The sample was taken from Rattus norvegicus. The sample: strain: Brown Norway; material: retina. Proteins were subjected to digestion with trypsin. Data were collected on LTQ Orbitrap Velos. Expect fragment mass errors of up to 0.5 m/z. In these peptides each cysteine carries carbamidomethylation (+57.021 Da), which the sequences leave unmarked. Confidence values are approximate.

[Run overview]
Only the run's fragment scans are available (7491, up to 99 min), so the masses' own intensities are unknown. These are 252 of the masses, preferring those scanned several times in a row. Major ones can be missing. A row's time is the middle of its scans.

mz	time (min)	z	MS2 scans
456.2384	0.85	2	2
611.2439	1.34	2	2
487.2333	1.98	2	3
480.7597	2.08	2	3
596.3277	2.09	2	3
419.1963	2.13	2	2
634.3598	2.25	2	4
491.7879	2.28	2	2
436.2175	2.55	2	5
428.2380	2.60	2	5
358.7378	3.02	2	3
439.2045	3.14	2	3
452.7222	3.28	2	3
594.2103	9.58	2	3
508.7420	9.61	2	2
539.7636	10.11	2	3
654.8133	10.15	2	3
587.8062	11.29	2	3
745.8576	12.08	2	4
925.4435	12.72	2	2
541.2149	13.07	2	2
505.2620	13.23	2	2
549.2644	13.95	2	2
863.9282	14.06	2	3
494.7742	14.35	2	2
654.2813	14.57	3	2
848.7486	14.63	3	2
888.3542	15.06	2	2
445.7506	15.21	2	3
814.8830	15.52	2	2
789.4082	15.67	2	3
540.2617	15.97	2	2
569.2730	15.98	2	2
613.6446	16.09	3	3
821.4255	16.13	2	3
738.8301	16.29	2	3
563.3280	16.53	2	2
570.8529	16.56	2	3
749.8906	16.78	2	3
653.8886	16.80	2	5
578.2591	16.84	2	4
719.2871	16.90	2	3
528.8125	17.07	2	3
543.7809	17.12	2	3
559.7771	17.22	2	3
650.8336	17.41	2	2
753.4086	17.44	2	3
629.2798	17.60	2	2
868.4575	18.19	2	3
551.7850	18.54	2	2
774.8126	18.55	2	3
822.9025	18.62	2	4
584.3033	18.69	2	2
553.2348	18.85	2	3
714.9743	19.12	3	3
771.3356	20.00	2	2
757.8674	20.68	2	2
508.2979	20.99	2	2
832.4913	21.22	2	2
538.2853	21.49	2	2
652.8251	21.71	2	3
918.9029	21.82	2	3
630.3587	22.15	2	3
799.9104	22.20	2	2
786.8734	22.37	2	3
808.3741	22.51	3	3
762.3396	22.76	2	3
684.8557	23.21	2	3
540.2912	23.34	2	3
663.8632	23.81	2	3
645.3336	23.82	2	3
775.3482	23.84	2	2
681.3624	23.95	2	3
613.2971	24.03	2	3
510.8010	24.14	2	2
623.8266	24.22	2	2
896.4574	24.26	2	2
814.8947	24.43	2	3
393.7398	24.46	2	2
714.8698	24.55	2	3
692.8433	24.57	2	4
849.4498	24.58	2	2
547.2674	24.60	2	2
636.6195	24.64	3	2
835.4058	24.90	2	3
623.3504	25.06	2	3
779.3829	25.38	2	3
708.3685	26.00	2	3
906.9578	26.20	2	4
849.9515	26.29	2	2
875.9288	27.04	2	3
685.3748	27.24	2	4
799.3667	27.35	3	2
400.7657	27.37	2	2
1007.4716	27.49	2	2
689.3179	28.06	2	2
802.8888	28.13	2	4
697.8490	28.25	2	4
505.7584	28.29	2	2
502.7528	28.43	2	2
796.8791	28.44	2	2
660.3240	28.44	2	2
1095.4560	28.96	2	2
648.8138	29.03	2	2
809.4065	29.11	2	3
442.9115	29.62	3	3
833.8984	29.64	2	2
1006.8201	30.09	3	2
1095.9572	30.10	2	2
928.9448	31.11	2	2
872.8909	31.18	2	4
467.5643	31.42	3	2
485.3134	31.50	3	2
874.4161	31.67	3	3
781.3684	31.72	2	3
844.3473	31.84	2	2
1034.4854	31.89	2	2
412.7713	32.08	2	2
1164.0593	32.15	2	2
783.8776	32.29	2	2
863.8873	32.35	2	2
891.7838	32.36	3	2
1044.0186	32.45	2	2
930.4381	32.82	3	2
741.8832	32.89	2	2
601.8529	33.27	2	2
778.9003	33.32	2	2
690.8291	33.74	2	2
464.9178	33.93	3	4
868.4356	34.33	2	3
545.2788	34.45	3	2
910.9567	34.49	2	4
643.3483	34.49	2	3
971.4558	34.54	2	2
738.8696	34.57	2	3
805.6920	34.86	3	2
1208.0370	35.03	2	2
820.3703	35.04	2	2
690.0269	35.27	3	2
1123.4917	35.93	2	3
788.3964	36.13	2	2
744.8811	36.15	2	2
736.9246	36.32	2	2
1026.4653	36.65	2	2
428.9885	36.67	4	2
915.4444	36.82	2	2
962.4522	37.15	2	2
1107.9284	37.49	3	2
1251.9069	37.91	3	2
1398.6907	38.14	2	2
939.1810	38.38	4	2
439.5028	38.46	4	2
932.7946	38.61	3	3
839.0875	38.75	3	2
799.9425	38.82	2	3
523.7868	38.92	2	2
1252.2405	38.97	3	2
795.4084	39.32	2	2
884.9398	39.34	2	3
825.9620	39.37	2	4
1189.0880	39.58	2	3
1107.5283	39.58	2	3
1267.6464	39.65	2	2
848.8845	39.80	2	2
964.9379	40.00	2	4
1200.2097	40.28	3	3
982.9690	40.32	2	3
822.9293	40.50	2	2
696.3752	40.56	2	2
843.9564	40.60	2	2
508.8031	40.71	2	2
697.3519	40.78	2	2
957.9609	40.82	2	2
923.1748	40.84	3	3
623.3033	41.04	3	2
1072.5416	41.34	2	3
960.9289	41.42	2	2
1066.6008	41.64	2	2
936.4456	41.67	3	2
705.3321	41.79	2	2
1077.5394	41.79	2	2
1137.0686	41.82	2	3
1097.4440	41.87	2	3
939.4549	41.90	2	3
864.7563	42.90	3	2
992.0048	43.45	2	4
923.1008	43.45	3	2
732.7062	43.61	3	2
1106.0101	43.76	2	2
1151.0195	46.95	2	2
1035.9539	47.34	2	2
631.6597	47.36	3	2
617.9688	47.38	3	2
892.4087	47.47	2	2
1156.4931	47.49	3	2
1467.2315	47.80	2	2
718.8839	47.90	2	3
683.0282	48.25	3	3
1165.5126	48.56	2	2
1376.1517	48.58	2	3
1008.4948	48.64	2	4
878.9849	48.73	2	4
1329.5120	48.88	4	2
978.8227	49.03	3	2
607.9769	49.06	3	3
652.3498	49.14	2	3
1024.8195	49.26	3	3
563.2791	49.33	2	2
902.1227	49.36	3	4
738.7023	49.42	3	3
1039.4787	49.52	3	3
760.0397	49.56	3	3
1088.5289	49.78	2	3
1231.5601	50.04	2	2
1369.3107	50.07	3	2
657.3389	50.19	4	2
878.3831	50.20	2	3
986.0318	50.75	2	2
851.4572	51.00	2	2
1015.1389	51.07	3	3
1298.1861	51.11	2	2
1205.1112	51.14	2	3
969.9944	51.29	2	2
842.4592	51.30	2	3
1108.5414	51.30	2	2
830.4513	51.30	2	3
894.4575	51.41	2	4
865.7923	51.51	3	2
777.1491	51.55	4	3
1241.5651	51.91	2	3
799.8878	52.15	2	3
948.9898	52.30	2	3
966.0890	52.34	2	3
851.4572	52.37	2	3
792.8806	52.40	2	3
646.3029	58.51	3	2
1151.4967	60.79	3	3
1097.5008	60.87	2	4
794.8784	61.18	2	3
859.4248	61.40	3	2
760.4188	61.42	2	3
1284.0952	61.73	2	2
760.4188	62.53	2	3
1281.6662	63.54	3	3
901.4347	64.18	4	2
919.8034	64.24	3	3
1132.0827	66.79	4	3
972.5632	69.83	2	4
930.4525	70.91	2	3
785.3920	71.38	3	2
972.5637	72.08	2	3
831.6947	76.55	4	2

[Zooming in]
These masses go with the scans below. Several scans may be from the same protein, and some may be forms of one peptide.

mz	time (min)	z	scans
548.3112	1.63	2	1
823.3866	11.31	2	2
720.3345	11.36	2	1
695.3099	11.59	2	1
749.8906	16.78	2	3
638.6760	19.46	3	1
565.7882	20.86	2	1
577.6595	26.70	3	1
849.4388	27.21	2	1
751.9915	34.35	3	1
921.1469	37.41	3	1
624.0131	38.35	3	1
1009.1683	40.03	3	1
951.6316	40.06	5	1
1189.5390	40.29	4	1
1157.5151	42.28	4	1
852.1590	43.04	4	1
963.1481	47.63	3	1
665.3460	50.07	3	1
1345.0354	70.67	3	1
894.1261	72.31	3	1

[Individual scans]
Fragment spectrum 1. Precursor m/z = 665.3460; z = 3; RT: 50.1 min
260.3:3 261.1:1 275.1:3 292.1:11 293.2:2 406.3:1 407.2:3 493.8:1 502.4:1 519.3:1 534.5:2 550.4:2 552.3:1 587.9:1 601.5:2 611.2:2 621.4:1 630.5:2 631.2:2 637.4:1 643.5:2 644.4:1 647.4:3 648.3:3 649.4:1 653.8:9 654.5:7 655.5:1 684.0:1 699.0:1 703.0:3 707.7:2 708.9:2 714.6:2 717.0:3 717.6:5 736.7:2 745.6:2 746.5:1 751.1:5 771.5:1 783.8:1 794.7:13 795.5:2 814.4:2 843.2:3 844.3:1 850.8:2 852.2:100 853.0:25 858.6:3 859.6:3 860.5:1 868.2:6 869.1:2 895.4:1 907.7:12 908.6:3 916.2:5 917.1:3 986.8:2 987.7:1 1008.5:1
Best hit: YQDSSQWLQIDLKEIK (confidence 0.99)
Source protein: Retinoschisin (Rs1, A0A9K3Y6U2)
Fragment annotation: 260.3 [y2 +IK], 858.6 [y7], 643.5 [y10²⁺ +WLQ], 751.1 [y12²⁺ +SQ], 852.2 [y14²⁺ +DS], 611.2 [y15³⁺ +Q], 292.1 [b2 +YQ], 407.2 [b3 +D], 868.2 [b14²⁺], 275.1 [b2-NH3], 794.7 [y13²⁺ or b13-H2O²⁺]

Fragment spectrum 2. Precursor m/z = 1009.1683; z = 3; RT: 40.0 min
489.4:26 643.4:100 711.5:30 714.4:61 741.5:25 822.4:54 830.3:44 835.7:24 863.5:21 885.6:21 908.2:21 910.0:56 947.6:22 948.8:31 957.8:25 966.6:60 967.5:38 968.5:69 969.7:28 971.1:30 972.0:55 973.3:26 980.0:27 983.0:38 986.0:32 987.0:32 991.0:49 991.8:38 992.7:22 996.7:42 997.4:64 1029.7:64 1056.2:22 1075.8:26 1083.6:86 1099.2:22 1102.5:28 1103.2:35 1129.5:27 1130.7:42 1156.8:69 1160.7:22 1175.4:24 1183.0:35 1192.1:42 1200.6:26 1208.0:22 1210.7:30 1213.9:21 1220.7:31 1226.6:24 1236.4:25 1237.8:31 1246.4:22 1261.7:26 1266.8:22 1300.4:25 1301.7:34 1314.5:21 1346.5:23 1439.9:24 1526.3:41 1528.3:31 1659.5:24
Best hit: QVAPTCLVVDPSSTAPTENSTGVAPGSLNR (confidence 0.90)
Source protein: Isoform 2 of C-terminal-binding protein 2 (Ctbp2, Q9EQH5-2)
Fragment annotation: 489.4 [y4], 643.4 [y6 +PG], 714.4 [y7 +A], 1301.7 [y13], 972.0 [y20²⁺], 1029.7 [y21²⁺ +D], 968.5 [b9], 1083.6 [b10 +D], 1156.8 [b23²⁺], 1192.1 [b24²⁺ +A], 741.5 [y15-H2O²⁺], 969.7 [b9 iso1]

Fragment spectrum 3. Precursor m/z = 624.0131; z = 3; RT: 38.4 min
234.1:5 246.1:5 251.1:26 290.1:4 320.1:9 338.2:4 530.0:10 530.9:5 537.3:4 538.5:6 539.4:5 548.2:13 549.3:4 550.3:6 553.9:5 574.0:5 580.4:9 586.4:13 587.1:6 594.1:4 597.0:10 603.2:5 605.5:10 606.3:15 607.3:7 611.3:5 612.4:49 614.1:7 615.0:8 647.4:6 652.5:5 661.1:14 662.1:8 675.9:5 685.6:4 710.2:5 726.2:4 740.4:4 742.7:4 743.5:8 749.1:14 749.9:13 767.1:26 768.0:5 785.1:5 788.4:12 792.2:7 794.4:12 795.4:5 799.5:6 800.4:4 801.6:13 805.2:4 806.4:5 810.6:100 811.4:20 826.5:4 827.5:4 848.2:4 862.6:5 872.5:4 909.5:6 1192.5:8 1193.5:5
Best hit: LHSLVKPSVDFVCQLK (confidence 0.99)
Source protein: Glutathione S-transferase LANCL1 (Lancl1, Q9QX69)
Fragment annotation: 548.2 [y4], 647.4 [y5 +V], 794.4 [y6 +F], 909.5 [y7 +D], 1192.5 [y10 +PSV], 597.0 [y10²⁺], 661.1 [y11²⁺ +K], 767.1 [y13²⁺ +LV], 810.6 [y14²⁺ +S], 586.4 [y15³⁺ +H], 251.1 [b2 +LH], 338.2 [b3 +S], 550.3 [b5 +LV], 612.4 [b11²⁺], 801.6 [y14-H2O²⁺], 580.4 [y15-H2O³⁺], 320.1 [b3-H2O], 530.0 [b10-H2O²⁺], 549.3 [y4 iso1], 795.4 [y6 iso1], 1193.5 [y10 iso1]

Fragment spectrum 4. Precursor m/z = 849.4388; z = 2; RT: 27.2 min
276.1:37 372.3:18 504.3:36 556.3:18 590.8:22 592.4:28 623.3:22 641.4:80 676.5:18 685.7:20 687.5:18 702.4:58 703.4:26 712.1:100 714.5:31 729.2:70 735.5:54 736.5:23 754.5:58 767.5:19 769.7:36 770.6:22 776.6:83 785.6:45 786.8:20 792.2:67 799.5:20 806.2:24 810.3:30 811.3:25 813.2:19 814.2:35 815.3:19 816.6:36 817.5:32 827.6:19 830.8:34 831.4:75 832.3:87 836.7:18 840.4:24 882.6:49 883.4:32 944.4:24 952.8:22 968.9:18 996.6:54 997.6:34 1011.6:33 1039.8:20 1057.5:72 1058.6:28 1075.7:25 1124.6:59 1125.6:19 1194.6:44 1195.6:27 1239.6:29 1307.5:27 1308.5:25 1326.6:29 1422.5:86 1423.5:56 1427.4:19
Best hit: AAQTSDLEKIHLDEK (confidence 0.99)
Source protein: Transaldolase (Taldo1, Q9EQS0)
Fragment annotation: 276.1 [y2 +EK], 504.3 [y4 +LD], 641.4 [y5 +H], 754.5 [y6 +I], 882.6 [y7 +K], 1011.6 [y8 +E], 1124.6 [y9 +L], 1239.6 [y10 +D], 1326.6 [y11 +S], 714.5 [y12²⁺ +T], 814.2 [y14²⁺ +AQ], 372.3 [b4], 687.5 [b7 +SDL], 944.4 [b9 +EK], 1057.5 [b10 +I], 1194.6 [b11 +H], 1307.5 [b12 +L], 712.1 [b13²⁺ +D], 776.6 [b14²⁺ +E], 623.3 [y5-H2O], 556.3 [b6-H2O], 840.4 [precursor-H2O²⁺], 883.4 [y7 iso1], 1058.6 [b10 iso1], 1125.6 [y9 iso1], 1195.6 [b11 iso1], 1308.5 [b12 iso1]

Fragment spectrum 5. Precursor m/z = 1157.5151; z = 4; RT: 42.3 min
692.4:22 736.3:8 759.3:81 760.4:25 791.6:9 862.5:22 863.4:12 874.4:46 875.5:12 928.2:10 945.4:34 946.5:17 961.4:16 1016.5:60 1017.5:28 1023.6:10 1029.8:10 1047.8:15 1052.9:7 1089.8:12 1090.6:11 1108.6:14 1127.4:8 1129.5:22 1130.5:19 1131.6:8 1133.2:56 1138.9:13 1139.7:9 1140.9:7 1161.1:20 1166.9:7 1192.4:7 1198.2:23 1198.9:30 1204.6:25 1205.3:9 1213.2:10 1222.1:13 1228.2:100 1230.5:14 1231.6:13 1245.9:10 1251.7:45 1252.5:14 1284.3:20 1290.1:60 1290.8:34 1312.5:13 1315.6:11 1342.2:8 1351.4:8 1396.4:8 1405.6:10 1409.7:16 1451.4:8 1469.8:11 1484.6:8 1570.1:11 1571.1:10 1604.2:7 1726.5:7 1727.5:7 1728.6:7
Best hit: RADYETPPQETCIQCTSQHHALWEEAQETLAADPTCPER as its M+1 isotope (confidence 0.90)
Source protein: RCG48016, isoform CRA_a (rCG_48016, A6HZW9)
Fragment annotation: 759.3 [y6], 874.4 [y7 +D], 945.4 [y8 +A], 1016.5 [y9 +A], 1129.5 [y10 +L], 1230.5 [y11 +T], 736.3 [b6], 1312.5 [b22²⁺], 1405.6 [b23²⁺ +W], 1570.1 [b26²⁺ +EEA], 1133.2 [b28³⁺ +QE], 1228.2 [b31³⁺ +TLA], 1251.7 [b32³⁺ +A], 1290.1 [b33³⁺ +D], 760.4 [y6 iso1], 875.5 [y7 iso1], 946.5 [y8 iso1], 1017.5 [y9 iso1], 1130.5 [y10 iso1], 1231.6 [y11 iso1]

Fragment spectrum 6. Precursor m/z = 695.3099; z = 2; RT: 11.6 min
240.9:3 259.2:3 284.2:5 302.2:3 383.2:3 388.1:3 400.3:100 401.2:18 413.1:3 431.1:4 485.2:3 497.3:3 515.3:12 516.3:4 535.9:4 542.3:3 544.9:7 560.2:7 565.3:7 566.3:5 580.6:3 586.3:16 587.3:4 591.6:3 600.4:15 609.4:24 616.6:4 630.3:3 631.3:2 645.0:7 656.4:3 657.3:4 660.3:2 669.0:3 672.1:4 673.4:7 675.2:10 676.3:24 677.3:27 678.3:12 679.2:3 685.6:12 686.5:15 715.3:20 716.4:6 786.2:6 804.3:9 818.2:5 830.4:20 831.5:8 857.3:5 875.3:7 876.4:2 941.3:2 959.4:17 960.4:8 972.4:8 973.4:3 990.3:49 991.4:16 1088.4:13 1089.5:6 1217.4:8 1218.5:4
Best hit: TAEEEDEADPKR (confidence 0.99)
Source protein: Parathymosin (Ptms, P04550)
Fragment annotation: 400.3 [y3 +PKR], 515.3 [y4 +D], 586.3 [y5 +A], 715.3 [y6 +E], 830.4 [y7 +D], 959.4 [y8 +E], 1088.4 [y9 +E], 1217.4 [y10 +E], 609.4 [y10²⁺], 302.2 [b3 +TAE], 431.1 [b4 +E], 560.2 [b5 +E], 675.2 [b6 +D], 804.3 [b7 +E], 875.3 [b8 +A], 990.3 [b9 +D], 383.2 [y3-NH3], 497.3 [y4-H2O], 600.4 [y10-H2O²⁺], 284.2 [b3-H2O], 413.1 [b4-H2O], 542.3 [b5-H2O], 657.3 [b6-H2O], 786.2 [b7-H2O], 857.3 [b8-H2O], 972.4 [b9-H2O], 686.5 [precursor-H2O²⁺], 401.2 [y3 iso1], 516.3 [y4 iso1], 587.3 [y5 iso1], 716.4 [y6 iso1], 831.5 [y7 iso1], 876.4 [b8 iso1], 960.4 [y8 iso1], 973.4 [b9-H2O iso1], 991.4 [b9 iso1], 1089.5 [y9 iso1], 1218.5 [y10 iso1]

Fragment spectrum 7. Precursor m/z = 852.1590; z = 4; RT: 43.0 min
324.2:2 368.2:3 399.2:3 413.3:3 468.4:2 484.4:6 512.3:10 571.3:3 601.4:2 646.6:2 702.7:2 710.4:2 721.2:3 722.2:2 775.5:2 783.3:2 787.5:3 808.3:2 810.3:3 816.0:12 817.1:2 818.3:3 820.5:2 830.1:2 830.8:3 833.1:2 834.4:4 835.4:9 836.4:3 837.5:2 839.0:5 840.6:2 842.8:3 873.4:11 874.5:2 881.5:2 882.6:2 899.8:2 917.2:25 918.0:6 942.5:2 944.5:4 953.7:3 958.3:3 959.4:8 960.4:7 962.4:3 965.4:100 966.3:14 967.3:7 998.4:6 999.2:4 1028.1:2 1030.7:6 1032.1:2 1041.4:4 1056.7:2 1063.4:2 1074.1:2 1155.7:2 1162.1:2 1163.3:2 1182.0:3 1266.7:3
Best hit: LGIEVPTYSPNSSQVYNDICERPVDSTHAR as its M+1 isotope (confidence 0.90); alternatively LGIEVPTYSPN(+0.98)SSQVYNDICERPVDSTHAR (confidence 0.05)
Source protein: Isoform 2 of C-terminal-binding protein 2 (Ctbp2, Q9EQH5-2)
Fragment annotation (best match): 571.3 [y5], 835.4 [y14²⁺], 917.2 [y15²⁺ +Y], 816.0 [y21³⁺], 1266.7 [y22²⁺ +S], 965.4 [y25³⁺ +PTY], 413.3 [b4], 512.3 [b5 +V], 710.4 [b7 +PT], 873.4 [b8 +Y], 874.5 [b8 iso1]

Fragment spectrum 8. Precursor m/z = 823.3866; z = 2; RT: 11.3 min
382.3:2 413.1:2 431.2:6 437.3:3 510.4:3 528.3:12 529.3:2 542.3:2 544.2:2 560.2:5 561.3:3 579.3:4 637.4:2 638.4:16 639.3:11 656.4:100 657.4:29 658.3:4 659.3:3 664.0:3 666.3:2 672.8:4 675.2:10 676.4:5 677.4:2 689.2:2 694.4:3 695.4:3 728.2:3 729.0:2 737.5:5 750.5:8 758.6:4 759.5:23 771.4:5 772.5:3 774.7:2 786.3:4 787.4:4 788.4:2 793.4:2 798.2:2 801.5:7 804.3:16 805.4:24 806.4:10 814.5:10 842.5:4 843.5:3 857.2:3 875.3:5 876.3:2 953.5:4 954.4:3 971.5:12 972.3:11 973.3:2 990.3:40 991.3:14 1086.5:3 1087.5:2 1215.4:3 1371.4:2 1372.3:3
Against scan 6, this peptide measures about 256.15 Da heavier. Recurring here: that scan's b5, b6, b7, b8 and b9. Moved by the same mass: scan 6's y3 to 656.4 (y5 here), y4 to 771.4 (y6 here), y5 to 842.5 (y7 here), y6 to 971.5 (y8 here), y7 to 1086.5 (y9 here).
Best hit: TAEEEDEADPKRQK (confidence 0.99)
Source protein: Parathymosin (Ptms, P04550)
Fragment annotation: 656.4 [y5], 771.4 [y6 +D], 842.5 [y7 +A], 971.5 [y8 +E], 1086.5 [y9 +D], 672.8 [y11²⁺ +EE], 737.5 [y12²⁺ +E], 560.2 [b5], 675.2 [b6 +D], 804.3 [b7 +E], 875.3 [b8 +A], 990.3 [b9 +D], 1215.4 [b11 +PK], 638.4 [y5-H2O], 953.5 [y8-H2O], 413.1 [b4-H2O], 786.3 [b7-H2O], 857.2 [b8-H2O], 814.5 [precursor-H2O²⁺], 657.4 [y5 iso1], 676.4 [b6 iso1], 772.5 [y6 iso1], 843.5 [y7 iso1], 876.3 [b8 iso1], 991.3 [b9 iso1]

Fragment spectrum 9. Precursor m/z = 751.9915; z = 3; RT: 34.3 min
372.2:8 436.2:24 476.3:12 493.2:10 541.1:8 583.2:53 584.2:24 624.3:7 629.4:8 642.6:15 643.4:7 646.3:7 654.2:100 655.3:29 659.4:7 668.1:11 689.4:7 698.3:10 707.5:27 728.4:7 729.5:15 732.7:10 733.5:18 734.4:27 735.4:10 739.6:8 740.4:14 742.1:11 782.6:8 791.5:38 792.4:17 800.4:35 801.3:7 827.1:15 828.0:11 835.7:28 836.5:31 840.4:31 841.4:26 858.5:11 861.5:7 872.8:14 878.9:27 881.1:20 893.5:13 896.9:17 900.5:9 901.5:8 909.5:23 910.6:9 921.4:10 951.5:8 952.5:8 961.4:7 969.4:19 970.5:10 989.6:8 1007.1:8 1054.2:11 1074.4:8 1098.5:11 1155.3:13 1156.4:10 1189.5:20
Best hit: KYSNPSNCFGEESVAFCEK as its M+1 isotope (confidence 0.99)
Source protein: Alpha-2-macroglobulin (A2m, P06238)
Fragment annotation: 436.2 [y3 +CEK], 583.2 [y4 +F], 654.2 [y5 +A], 840.4 [y7 +SV], 969.4 [y8 +E], 881.1 [y15²⁺], 493.2 [b4], 707.5 [b12²⁺], 800.4 [b14²⁺ +SV], 909.5 [b16²⁺ +AF], 989.6 [b17²⁺ +C], 698.3 [b12-H2O²⁺], 900.5 [b16-H2O²⁺], 476.3 [b8²⁺ or b4-NH3], 791.5 [b7 or b14-H2O²⁺], 951.5 [b8 or y8-H2O], 1054.2 [b18²⁺ or y18-H2O²⁺], 1098.5 [y9 or b9], 1155.3 [y10 or b10], 584.2 [y4 iso1], 655.3 [y5 iso1], 970.5 [y8 iso1]

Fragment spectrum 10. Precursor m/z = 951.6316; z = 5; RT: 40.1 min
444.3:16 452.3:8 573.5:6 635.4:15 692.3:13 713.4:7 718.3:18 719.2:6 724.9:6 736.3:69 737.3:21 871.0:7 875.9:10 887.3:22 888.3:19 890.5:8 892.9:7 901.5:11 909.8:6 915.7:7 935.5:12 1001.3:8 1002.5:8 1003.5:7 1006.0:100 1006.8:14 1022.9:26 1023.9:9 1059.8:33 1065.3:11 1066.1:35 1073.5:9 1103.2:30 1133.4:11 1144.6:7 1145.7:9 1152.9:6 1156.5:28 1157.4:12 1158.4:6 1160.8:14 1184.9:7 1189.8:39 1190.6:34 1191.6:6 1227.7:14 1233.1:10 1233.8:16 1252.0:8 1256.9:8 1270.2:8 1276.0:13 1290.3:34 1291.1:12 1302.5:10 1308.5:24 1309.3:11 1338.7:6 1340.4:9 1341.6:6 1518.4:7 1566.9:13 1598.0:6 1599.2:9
Best hit: RADYETPPQETCIQCTSQHHALWEEAQETLAADPTCPERK (confidence 0.90)
Source protein: RCG48016, isoform CRA_a (rCG_48016, A6HZW9)
Fragment annotation: 887.3 [y7], 444.3 [y7²⁺], 1002.5 [y8 +D], 1073.5 [y9 +A], 1144.6 [y10 +A], 1066.1 [y18²⁺], 935.5 [y24³⁺], 1065.3 [y27³⁺ +QCT], 1103.2 [y28³⁺ +I], 1156.5 [y29³⁺ +C], 1189.8 [y30³⁺ +T], 1233.1 [y31³⁺ +E], 1340.4 [y34³⁺ +PPQ], 635.4 [b5], 736.3 [b6 +T], 724.9 [b12²⁺], 1290.3 [b33³⁺], 718.3 [b6-H2O], 737.3 [b6 iso1]

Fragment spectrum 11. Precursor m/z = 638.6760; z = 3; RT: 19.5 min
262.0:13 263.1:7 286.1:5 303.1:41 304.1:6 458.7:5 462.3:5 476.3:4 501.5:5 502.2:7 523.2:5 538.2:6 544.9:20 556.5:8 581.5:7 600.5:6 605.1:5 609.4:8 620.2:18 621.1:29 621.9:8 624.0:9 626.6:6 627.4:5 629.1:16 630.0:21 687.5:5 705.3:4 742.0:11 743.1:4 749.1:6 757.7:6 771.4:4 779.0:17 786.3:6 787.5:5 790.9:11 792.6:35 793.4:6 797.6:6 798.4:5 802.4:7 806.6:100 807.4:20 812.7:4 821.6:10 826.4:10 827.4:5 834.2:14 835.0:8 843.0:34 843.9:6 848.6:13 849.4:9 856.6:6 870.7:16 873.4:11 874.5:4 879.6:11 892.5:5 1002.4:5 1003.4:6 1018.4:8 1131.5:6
Best hit: no peptide assigned

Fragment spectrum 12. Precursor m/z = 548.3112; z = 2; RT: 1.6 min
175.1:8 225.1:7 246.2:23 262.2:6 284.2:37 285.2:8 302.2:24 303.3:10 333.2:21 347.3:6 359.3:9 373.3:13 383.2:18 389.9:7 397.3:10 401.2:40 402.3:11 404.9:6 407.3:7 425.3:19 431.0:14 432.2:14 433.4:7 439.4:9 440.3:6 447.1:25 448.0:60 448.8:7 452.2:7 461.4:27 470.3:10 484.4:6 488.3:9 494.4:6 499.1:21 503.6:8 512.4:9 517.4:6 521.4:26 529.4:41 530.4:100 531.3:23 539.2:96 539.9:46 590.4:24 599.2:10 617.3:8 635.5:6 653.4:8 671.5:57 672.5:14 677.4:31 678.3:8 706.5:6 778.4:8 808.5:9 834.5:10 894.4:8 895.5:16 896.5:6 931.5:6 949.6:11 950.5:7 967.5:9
Best hit: VTSHPLAKDK (confidence 0.99)
Source protein: Parkinson disease protein 7 homolog (Park7, O88767)
Fragment annotation: 262.2 [y2 +DK], 461.4 [y4 +AK], 671.5 [y6 +PL], 808.5 [y7 +H], 404.9 [y7²⁺], 895.5 [y8 +S], 499.1 [y9²⁺ +T], 425.3 [b4], 635.5 [b6 +PL], 706.5 [b7 +A], 834.5 [b8 +K], 949.6 [b9 +D], 373.3 [y3-NH3], 653.4 [y6-H2O], 407.3 [b4-H2O], 617.3 [b6-H2O], 931.5 [b9-H2O], 397.3 [a4], 539.2 [precursor-H2O²⁺], 672.5 [y6 iso1], 896.5 [y8 iso1], 950.5 [b9 iso1]

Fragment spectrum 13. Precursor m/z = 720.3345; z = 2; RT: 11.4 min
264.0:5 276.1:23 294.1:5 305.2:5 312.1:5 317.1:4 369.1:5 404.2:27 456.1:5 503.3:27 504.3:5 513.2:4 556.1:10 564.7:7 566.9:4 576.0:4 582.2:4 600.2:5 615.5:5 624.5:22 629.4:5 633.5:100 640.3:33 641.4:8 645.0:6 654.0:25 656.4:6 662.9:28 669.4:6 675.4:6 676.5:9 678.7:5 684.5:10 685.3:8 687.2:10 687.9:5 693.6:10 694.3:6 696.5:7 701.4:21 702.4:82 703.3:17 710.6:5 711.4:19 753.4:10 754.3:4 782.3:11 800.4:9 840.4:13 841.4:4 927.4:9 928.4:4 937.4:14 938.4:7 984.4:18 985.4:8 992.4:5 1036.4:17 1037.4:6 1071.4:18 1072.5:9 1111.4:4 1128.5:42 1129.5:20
Best hit: SSHGSGSSLHVNRD (confidence 0.99)
Source protein: RCG48016, isoform CRA_a (rCG_48016, A6HZW9)
Fragment annotation: 404.2 [y3 +NRD], 503.3 [y4 +V], 640.3 [y5 +H], 753.4 [y6 +L], 840.4 [y7 +S], 927.4 [y8 +S], 984.4 [y9 +G], 1071.4 [y10 +S], 1128.5 [y11 +G], 633.5 [y12²⁺ +H], 312.1 [b3 +SSH], 369.1 [b4 +G], 456.1 [b5 +S], 513.2 [b6 +G], 600.2 [b7 +S], 687.2 [b8 +S], 800.4 [b9 +L], 937.4 [b10 +H], 1036.4 [b11 +V], 654.0 [b13²⁺ +NR], 1111.4 [y11-NH3], 294.1 [b3-H2O], 582.2 [b7-H2O], 669.4 [b8-H2O], 782.3 [b9-H2O], 711.4 [precursor-H2O²⁺], 504.3 [y4 iso1], 641.4 [y5 iso1], 754.3 [y6 iso1], 841.4 [y7 iso1], 928.4 [y8 iso1], 938.4 [b10 iso1], 985.4 [y9 iso1], 1037.4 [b11 iso1], 1072.5 [y10 iso1], 1129.5 [y11 iso1]

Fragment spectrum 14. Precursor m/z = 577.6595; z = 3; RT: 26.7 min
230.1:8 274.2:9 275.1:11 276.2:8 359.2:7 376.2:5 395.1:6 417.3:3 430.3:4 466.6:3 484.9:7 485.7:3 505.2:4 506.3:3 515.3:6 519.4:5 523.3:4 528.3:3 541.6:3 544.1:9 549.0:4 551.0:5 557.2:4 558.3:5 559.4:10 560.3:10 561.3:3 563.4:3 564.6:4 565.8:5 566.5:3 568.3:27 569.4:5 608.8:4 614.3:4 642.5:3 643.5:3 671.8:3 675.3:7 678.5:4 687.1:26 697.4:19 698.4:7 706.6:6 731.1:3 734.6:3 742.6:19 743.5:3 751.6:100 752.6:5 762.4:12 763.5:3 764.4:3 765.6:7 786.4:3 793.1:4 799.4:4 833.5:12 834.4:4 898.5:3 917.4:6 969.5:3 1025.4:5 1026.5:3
Best hit: TKEGVVQGVASVAEKTK (confidence 0.99)
Source protein: Beta-synuclein (Sncb, Q63754)
Fragment annotation: 376.2 [y3 +KTK], 505.2 [y4 +E], 675.3 [y6 +VA], 762.4 [y7 +S], 833.5 [y8 +A], 417.3 [y8²⁺], 559.4 [y11²⁺ +QGV], 608.8 [y12²⁺ +V], 687.1 [y14²⁺ +GV], 751.6 [y15²⁺ +E], 544.1 [y16³⁺ +K], 230.1 [b2 +TK], 515.3 [b5 +EGV], 614.3 [b6 +V], 799.4 [b8 +QG], 898.5 [b9 +V], 969.5 [b10 +A], 558.3 [y5-H2O], 742.6 [b15²⁺ or y15-H2O²⁺], 763.5 [y7 iso1], 834.4 [y8 iso1]

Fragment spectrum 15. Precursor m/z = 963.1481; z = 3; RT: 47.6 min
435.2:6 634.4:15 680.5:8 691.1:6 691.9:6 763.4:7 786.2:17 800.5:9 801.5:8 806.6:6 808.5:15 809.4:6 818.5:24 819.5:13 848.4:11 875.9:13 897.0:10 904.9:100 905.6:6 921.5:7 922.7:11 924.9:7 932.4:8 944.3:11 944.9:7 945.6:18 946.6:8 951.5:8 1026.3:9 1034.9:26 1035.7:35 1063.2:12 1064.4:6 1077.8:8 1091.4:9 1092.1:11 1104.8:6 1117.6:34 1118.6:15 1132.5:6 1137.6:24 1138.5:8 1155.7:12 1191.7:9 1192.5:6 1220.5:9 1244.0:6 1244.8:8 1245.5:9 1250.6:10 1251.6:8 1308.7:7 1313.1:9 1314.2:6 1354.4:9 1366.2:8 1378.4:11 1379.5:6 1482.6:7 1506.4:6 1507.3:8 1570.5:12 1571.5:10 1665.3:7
Best hit: NFGEEKIPQSHIQQICETILTSGEK as its M+1 isotope (confidence 0.90)
Source protein: Glutathione S-transferase LANCL1 (Lancl1, Q9QX69)
Fragment annotation: 634.4 [y6], 848.4 [y8 +TI], 1137.6 [y10 +CE], 1250.6 [y11 +I], 922.7 [y16²⁺], 1034.9 [y18²⁺ +PQ], 1091.4 [y19²⁺ +I], 1155.7 [y20²⁺ +K], 1220.5 [y21²⁺ +E], 1313.1 [y23²⁺ +GE], 924.9 [y24³⁺ +F], 818.5 [b7], 691.1 [b12²⁺], 800.5 [b7-H2O], 875.9 [y23³⁺ or b15²⁺], 819.5 [b7 iso1], 1138.5 [y10 iso1], 1251.6 [y11 iso1]

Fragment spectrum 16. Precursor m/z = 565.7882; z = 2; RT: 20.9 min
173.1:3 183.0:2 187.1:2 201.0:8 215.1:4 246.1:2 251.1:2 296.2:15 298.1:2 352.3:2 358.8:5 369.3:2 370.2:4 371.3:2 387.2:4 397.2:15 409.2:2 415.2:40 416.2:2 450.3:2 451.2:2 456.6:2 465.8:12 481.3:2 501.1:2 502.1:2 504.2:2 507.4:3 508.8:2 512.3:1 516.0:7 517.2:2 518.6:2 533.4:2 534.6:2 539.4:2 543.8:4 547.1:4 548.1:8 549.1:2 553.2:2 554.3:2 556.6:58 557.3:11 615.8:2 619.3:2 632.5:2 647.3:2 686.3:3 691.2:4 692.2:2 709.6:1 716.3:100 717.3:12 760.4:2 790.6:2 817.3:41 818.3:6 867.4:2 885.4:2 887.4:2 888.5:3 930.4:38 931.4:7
Best hit: VTLTPDEEAR (confidence 0.99)
Source protein: L-lactate dehydrogenase A chain (Ldha, P04642)
Fragment annotation: 246.1 [y2 +AR], 504.2 [y4 +EE], 619.3 [y5 +D], 716.3 [y6 +P], 358.8 [y6²⁺], 817.3 [y7 +T], 409.2 [y7²⁺], 930.4 [y8 +L], 465.8 [y8²⁺], 201.0 [b2 +VT], 415.2 [b4 +LT], 512.3 [b5 +P], 885.4 [b8 +DEE], 296.2 [b3-H2O], 397.2 [b4-H2O], 173.1 [a2], 387.2 [a4], 556.6 [precursor-H2O²⁺], 416.2 [b4 iso1], 717.3 [y6 iso1], 818.3 [y7 iso1], 931.4 [y8 iso1]

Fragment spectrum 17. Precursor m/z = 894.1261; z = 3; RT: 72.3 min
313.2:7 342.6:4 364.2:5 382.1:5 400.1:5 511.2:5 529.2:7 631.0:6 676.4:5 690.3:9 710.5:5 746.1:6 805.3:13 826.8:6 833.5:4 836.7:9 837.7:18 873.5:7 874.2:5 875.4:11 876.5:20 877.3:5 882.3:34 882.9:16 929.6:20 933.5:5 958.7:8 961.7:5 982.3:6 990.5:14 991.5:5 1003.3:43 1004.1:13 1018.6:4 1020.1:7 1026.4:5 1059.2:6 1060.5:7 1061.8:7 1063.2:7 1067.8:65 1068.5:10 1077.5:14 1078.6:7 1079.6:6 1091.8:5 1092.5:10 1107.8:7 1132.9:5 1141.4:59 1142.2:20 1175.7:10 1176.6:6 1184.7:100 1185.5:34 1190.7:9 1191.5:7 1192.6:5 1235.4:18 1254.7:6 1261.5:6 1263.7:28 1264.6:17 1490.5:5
Best hit: GPGTSFEFALAIVEALSGKDMANQVK (confidence 0.99)
Source protein: Parkinson disease protein 7 homolog (Park7, O88767)
Fragment annotation: 690.3 [y6], 805.3 [y7 +D], 933.5 [y8 +K], 990.5 [y9 +G], 1077.5 [y10 +S], 1190.7 [y11 +L], 1261.5 [y12 +A], 837.7 [y16²⁺], 1003.3 [y19²⁺ +FAL], 1067.8 [y20²⁺ +E], 1141.4 [y21²⁺ +F], 1184.7 [y22²⁺ +S], 1235.4 [y23²⁺ +T], 1263.7 [y24²⁺ +G], 875.4 [y25³⁺ +P], 313.2 [b4], 400.1 [b5 +S], 676.4 [b7 +FE], 710.5 [b14²⁺], 1490.5 [b15 +A], 1061.8 [b21²⁺], 1175.7 [y22-H2O²⁺], 382.1 [b5-H2O], 876.5 [b9-H2O], 929.6 [y18²⁺ or b19-H2O²⁺], 877.3 [b9-H2O iso1], 991.5 [y9 iso1]

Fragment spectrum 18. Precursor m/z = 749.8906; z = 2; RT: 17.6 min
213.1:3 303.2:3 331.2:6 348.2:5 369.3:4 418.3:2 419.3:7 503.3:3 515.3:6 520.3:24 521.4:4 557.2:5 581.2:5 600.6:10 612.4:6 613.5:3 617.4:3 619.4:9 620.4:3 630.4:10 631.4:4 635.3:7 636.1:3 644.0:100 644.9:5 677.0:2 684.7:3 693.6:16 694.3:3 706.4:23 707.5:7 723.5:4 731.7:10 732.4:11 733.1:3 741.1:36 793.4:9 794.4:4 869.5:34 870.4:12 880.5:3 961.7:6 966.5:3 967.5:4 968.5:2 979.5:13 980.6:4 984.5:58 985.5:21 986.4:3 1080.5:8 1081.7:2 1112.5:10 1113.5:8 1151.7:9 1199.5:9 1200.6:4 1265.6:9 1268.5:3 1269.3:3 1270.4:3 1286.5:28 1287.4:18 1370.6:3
Best hit: IVSSKDYSVTANSK (confidence 0.99)
Source protein: L-lactate dehydrogenase A chain (Ldha, P04642)
Fragment annotation: 348.2 [y3 +NSK], 419.3 [y4 +A], 520.3 [y5 +T], 619.4 [y6 +V], 706.4 [y7 +S], 869.5 [y8 +Y], 984.5 [y9 +D], 1112.5 [y10 +K], 1199.5 [y11 +S], 600.6 [y11²⁺], 1286.5 [y12 +S], 644.0 [y12²⁺], 693.6 [y13²⁺ +V], 213.1 [b2 +IV], 515.3 [b5 +SSK], 630.4 [b6 +D], 793.4 [b7 +Y], 880.5 [b8 +S], 979.5 [b9 +V], 1080.5 [b10 +T], 1151.7 [b11 +A], 1265.6 [b12 +N], 331.2 [y3-NH3], 966.5 [y9-H2O], 369.3 [b4-H2O], 612.4 [b6-H2O], 741.1 [precursor-H2O²⁺], 521.4 [y5 iso1], 613.5 [b6-H2O iso1], 620.4 [y6 iso1], 631.4 [b6 iso1], 707.5 [y7 iso1], 794.4 [b7 iso1], 870.4 [y8 iso1], 980.6 [b9 iso1], 985.5 [y9 iso1], 1113.5 [y10 iso1], 1200.6 [y11 iso1], 1287.4 [y12 iso1]

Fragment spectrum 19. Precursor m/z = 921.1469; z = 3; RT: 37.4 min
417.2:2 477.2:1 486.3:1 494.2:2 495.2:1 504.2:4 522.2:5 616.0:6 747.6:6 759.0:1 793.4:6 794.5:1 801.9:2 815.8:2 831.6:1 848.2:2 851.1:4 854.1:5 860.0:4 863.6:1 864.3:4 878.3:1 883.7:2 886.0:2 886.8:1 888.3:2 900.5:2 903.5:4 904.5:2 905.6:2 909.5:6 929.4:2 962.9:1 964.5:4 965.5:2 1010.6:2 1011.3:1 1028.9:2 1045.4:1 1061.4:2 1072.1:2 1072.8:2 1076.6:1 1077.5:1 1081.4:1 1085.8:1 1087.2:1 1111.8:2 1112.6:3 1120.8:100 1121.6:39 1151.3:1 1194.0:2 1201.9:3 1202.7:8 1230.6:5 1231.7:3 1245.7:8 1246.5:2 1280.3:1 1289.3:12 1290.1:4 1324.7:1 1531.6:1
Best hit: LASSYPSQAGVALTANPGPSVPLHSSPR (confidence 0.99)
Source protein: Isoform 2 of C-terminal-binding protein 2 (Ctbp2, Q9EQH5-2) (or a close relative)
Fragment annotation: 793.4 [y7], 1230.6 [y12], 616.0 [y12²⁺], 851.1 [y17²⁺], 900.5 [y18²⁺ +V], 964.5 [y20²⁺ +AG], 1028.9 [y21²⁺ +Q], 1072.1 [y22²⁺ +S], 1120.8 [y23²⁺ +P], 747.6 [y23³⁺], 801.9 [y24³⁺ +Y], 1289.3 [y26²⁺ +SS], 860.0 [y26³⁺], 522.2 [b5], 504.2 [b5-H2O], 494.2 [a5], 794.5 [y7 iso1], 1231.7 [y12 iso1]

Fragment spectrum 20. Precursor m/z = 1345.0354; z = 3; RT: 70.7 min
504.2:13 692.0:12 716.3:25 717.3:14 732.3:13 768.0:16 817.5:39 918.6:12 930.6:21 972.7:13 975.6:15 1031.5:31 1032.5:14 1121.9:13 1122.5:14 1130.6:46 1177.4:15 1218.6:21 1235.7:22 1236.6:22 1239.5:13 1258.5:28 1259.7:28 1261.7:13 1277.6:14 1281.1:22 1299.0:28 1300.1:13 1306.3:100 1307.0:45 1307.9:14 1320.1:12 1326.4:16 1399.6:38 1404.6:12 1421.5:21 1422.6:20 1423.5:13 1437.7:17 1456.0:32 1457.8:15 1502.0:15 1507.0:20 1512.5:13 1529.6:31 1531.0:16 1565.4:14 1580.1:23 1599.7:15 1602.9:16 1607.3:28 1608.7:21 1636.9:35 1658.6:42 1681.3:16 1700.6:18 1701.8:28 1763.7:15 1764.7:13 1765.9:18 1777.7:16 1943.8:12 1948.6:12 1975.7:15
Against scan 16, this peptide measures about 2902.52 Da heavier. Shared peaks include that scan's y6, y7 and y8.
Best hit: GLYGIKEDVFLSVPCILGQN(+0.98)GISDVVKVTLTPDEEAR (confidence 0.70)
Source protein: L-lactate dehydrogenase A chain (Ldha, P04642), if the peptide is right
Fragment annotation: 716.3 [y6], 817.5 [y7 +T], 930.6 [y8 +L], 1031.5 [y9 +T], 1130.6 [y10 +V], 1658.6 [y15], 1943.8 [y18 +N(+0.98)GI], 1121.9 [y21²⁺ +LGQ], 1306.3 [y24²⁺ +PCI], 1399.6 [y26²⁺ +SV], 1456.0 [y27²⁺ +L], 1529.6 [y28²⁺ +F], 1636.9 [y30²⁺ +DV], 1701.8 [y31²⁺ +E], 975.6 [b9], 1122.5 [b10 +F], 1235.7 [b11 +L], 1502.0 [b28²⁺], 1608.7 [b30²⁺ +TL], 1218.6 [b11-NH3], 1404.6 [b13-NH3], 504.2 [y4 or b5], 972.7 [y18²⁺ or b18-H2O²⁺], 1177.4 [y32³⁺ or b33³⁺], 1258.5 [y11 or y23²⁺], 717.3 [y6 iso1], 1032.5 [y9 iso1]

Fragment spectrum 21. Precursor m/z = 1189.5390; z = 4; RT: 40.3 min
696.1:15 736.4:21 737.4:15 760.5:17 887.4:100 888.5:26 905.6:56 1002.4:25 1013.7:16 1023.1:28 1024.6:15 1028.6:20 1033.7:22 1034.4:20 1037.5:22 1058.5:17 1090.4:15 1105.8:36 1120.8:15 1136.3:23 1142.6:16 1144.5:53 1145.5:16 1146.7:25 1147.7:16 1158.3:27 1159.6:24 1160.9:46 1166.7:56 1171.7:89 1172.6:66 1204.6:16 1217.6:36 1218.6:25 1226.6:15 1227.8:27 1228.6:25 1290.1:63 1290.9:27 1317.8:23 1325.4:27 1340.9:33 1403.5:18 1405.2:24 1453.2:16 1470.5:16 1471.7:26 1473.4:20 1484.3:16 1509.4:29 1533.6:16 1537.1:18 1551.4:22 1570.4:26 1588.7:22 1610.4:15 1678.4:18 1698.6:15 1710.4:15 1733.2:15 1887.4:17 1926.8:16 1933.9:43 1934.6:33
Best hit: RADYETPPQETCIQCTSQHHALWEEAQETLAADPTCPERK as its M+1 isotope (confidence 0.98)
Source protein: RCG48016, isoform CRA_a (rCG_48016, A6HZW9)
Fragment annotation: 887.4 [y7], 1002.4 [y8 +D], 1144.5 [y10 +AA], 1158.3 [y20²⁺], 1226.6 [y21²⁺ +H], 1453.2 [y25²⁺], 736.4 [b6], 1058.5 [b9 +PPQ], 1570.4 [b26²⁺], 1698.6 [b28²⁺ +QE], 1166.7 [b29³⁺ +T], 1934.6 [b33²⁺], 1290.1 [b33³⁺], 1926.8 [y17-H2O], 1217.6 [y21-H2O²⁺], 1470.5 [b24²⁺ or y13-NH3], 888.5 [y7 iso1], 1145.5 [y10 iso1]

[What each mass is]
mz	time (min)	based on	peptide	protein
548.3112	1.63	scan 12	VTSHPLAKDK	Park7
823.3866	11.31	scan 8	TAEEEDEADPKRQK	Ptms
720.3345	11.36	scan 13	SSHGSGSSLHVNRD	RCG48016, isoform CRA_a (A6HZW9)
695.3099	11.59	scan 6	TAEEEDEADPKR	Ptms
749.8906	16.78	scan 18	IVSSKDYSVTANSK	Ldha
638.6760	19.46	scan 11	unlabelled	-
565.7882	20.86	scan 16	VTLTPDEEAR	Ldha
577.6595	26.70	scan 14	TKEGVVQGVASVAEKTK	Sncb
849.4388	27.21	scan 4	AAQTSDLEKIHLDEK	Taldo1
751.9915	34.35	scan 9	KYSNPSNCFGEESVAFCEK as its M+1 isotope	A2m
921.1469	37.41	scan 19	LASSYPSQAGVALTANPGPSVPLHSSPR	Ctbp2 (or a close relative)
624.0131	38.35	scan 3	LHSLVKPSVDFVCQLK	Lancl1
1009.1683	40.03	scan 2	QVAPTCLVVDPSSTAPTENSTGVAPGSLNR	Ctbp2
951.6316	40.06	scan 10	RADYETPPQETCIQCTSQHHALWEEAQETLAADPTCPERK	RCG48016, isoform CRA_a (A6HZW9)
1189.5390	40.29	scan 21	RADYETPPQETCIQCTSQHHALWEEAQETLAADPTCPERK as its M+1 isotope	RCG48016, isoform CRA_a (A6HZW9)
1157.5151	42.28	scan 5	RADYETPPQETCIQCTSQHHALWEEAQETLAADPTCPER as its M+1 isotope	RCG48016, isoform CRA_a (A6HZW9)
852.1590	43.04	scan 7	LGIEVPTYSPNSSQVYNDICERPVDSTHAR as its M+1 isotope	Ctbp2
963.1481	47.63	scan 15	NFGEEKIPQSHIQQICETILTSGEK as its M+1 isotope	Lancl1
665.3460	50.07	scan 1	YQDSSQWLQIDLKEIK	Rs1
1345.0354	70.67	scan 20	GLYGIKEDVFLSVPCILGQN(+0.98)GISDVVKVTLTPDEEAR (uncertain)	Ldha, if the peptide is right
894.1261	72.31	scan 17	GPGTSFEFALAIVEALSGKDMANQVK	Park7

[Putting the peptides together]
- Scans 2, 7 and 19: 3 peptides of Isoform 2 of C-terminal-binding protein 2 (Ctbp2, Q9EQH5-2). These scans cover residues 190-249 and 452-479 of its 988 residues. 1 of the peptides could also come from a close relative.
- Scans 3 and 15: 2 peptides of Glutathione S-transferase LANCL1 (Lancl1, Q9QX69). These scans cover residues 168-192 and 240-255 of its 399 residues.
- Scans 5, 10, 13 and 21: 3 peptides of RCG48016, isoform CRA_a (rCG_48016, A6HZW9). These scans cover residues 44-97 of its 97 residues.
- Scans 6 and 8: 2 peptides of Parathymosin (Ptms, P04550). These scans cover residues 82-95 of its 102 residues.
- Scans 12 and 17: 2 peptides of Parkinson disease protein 7 homolog (Park7, O88767). These scans cover residues 123-132 and 157-182 of its 189 residues.
- Scans 16 and 18: 2 peptides of L-lactate dehydrogenase A chain (Ldha, P04642). These scans cover residues 77-90 and 306-315 of its 332 residues. Scan 20 may belong here too.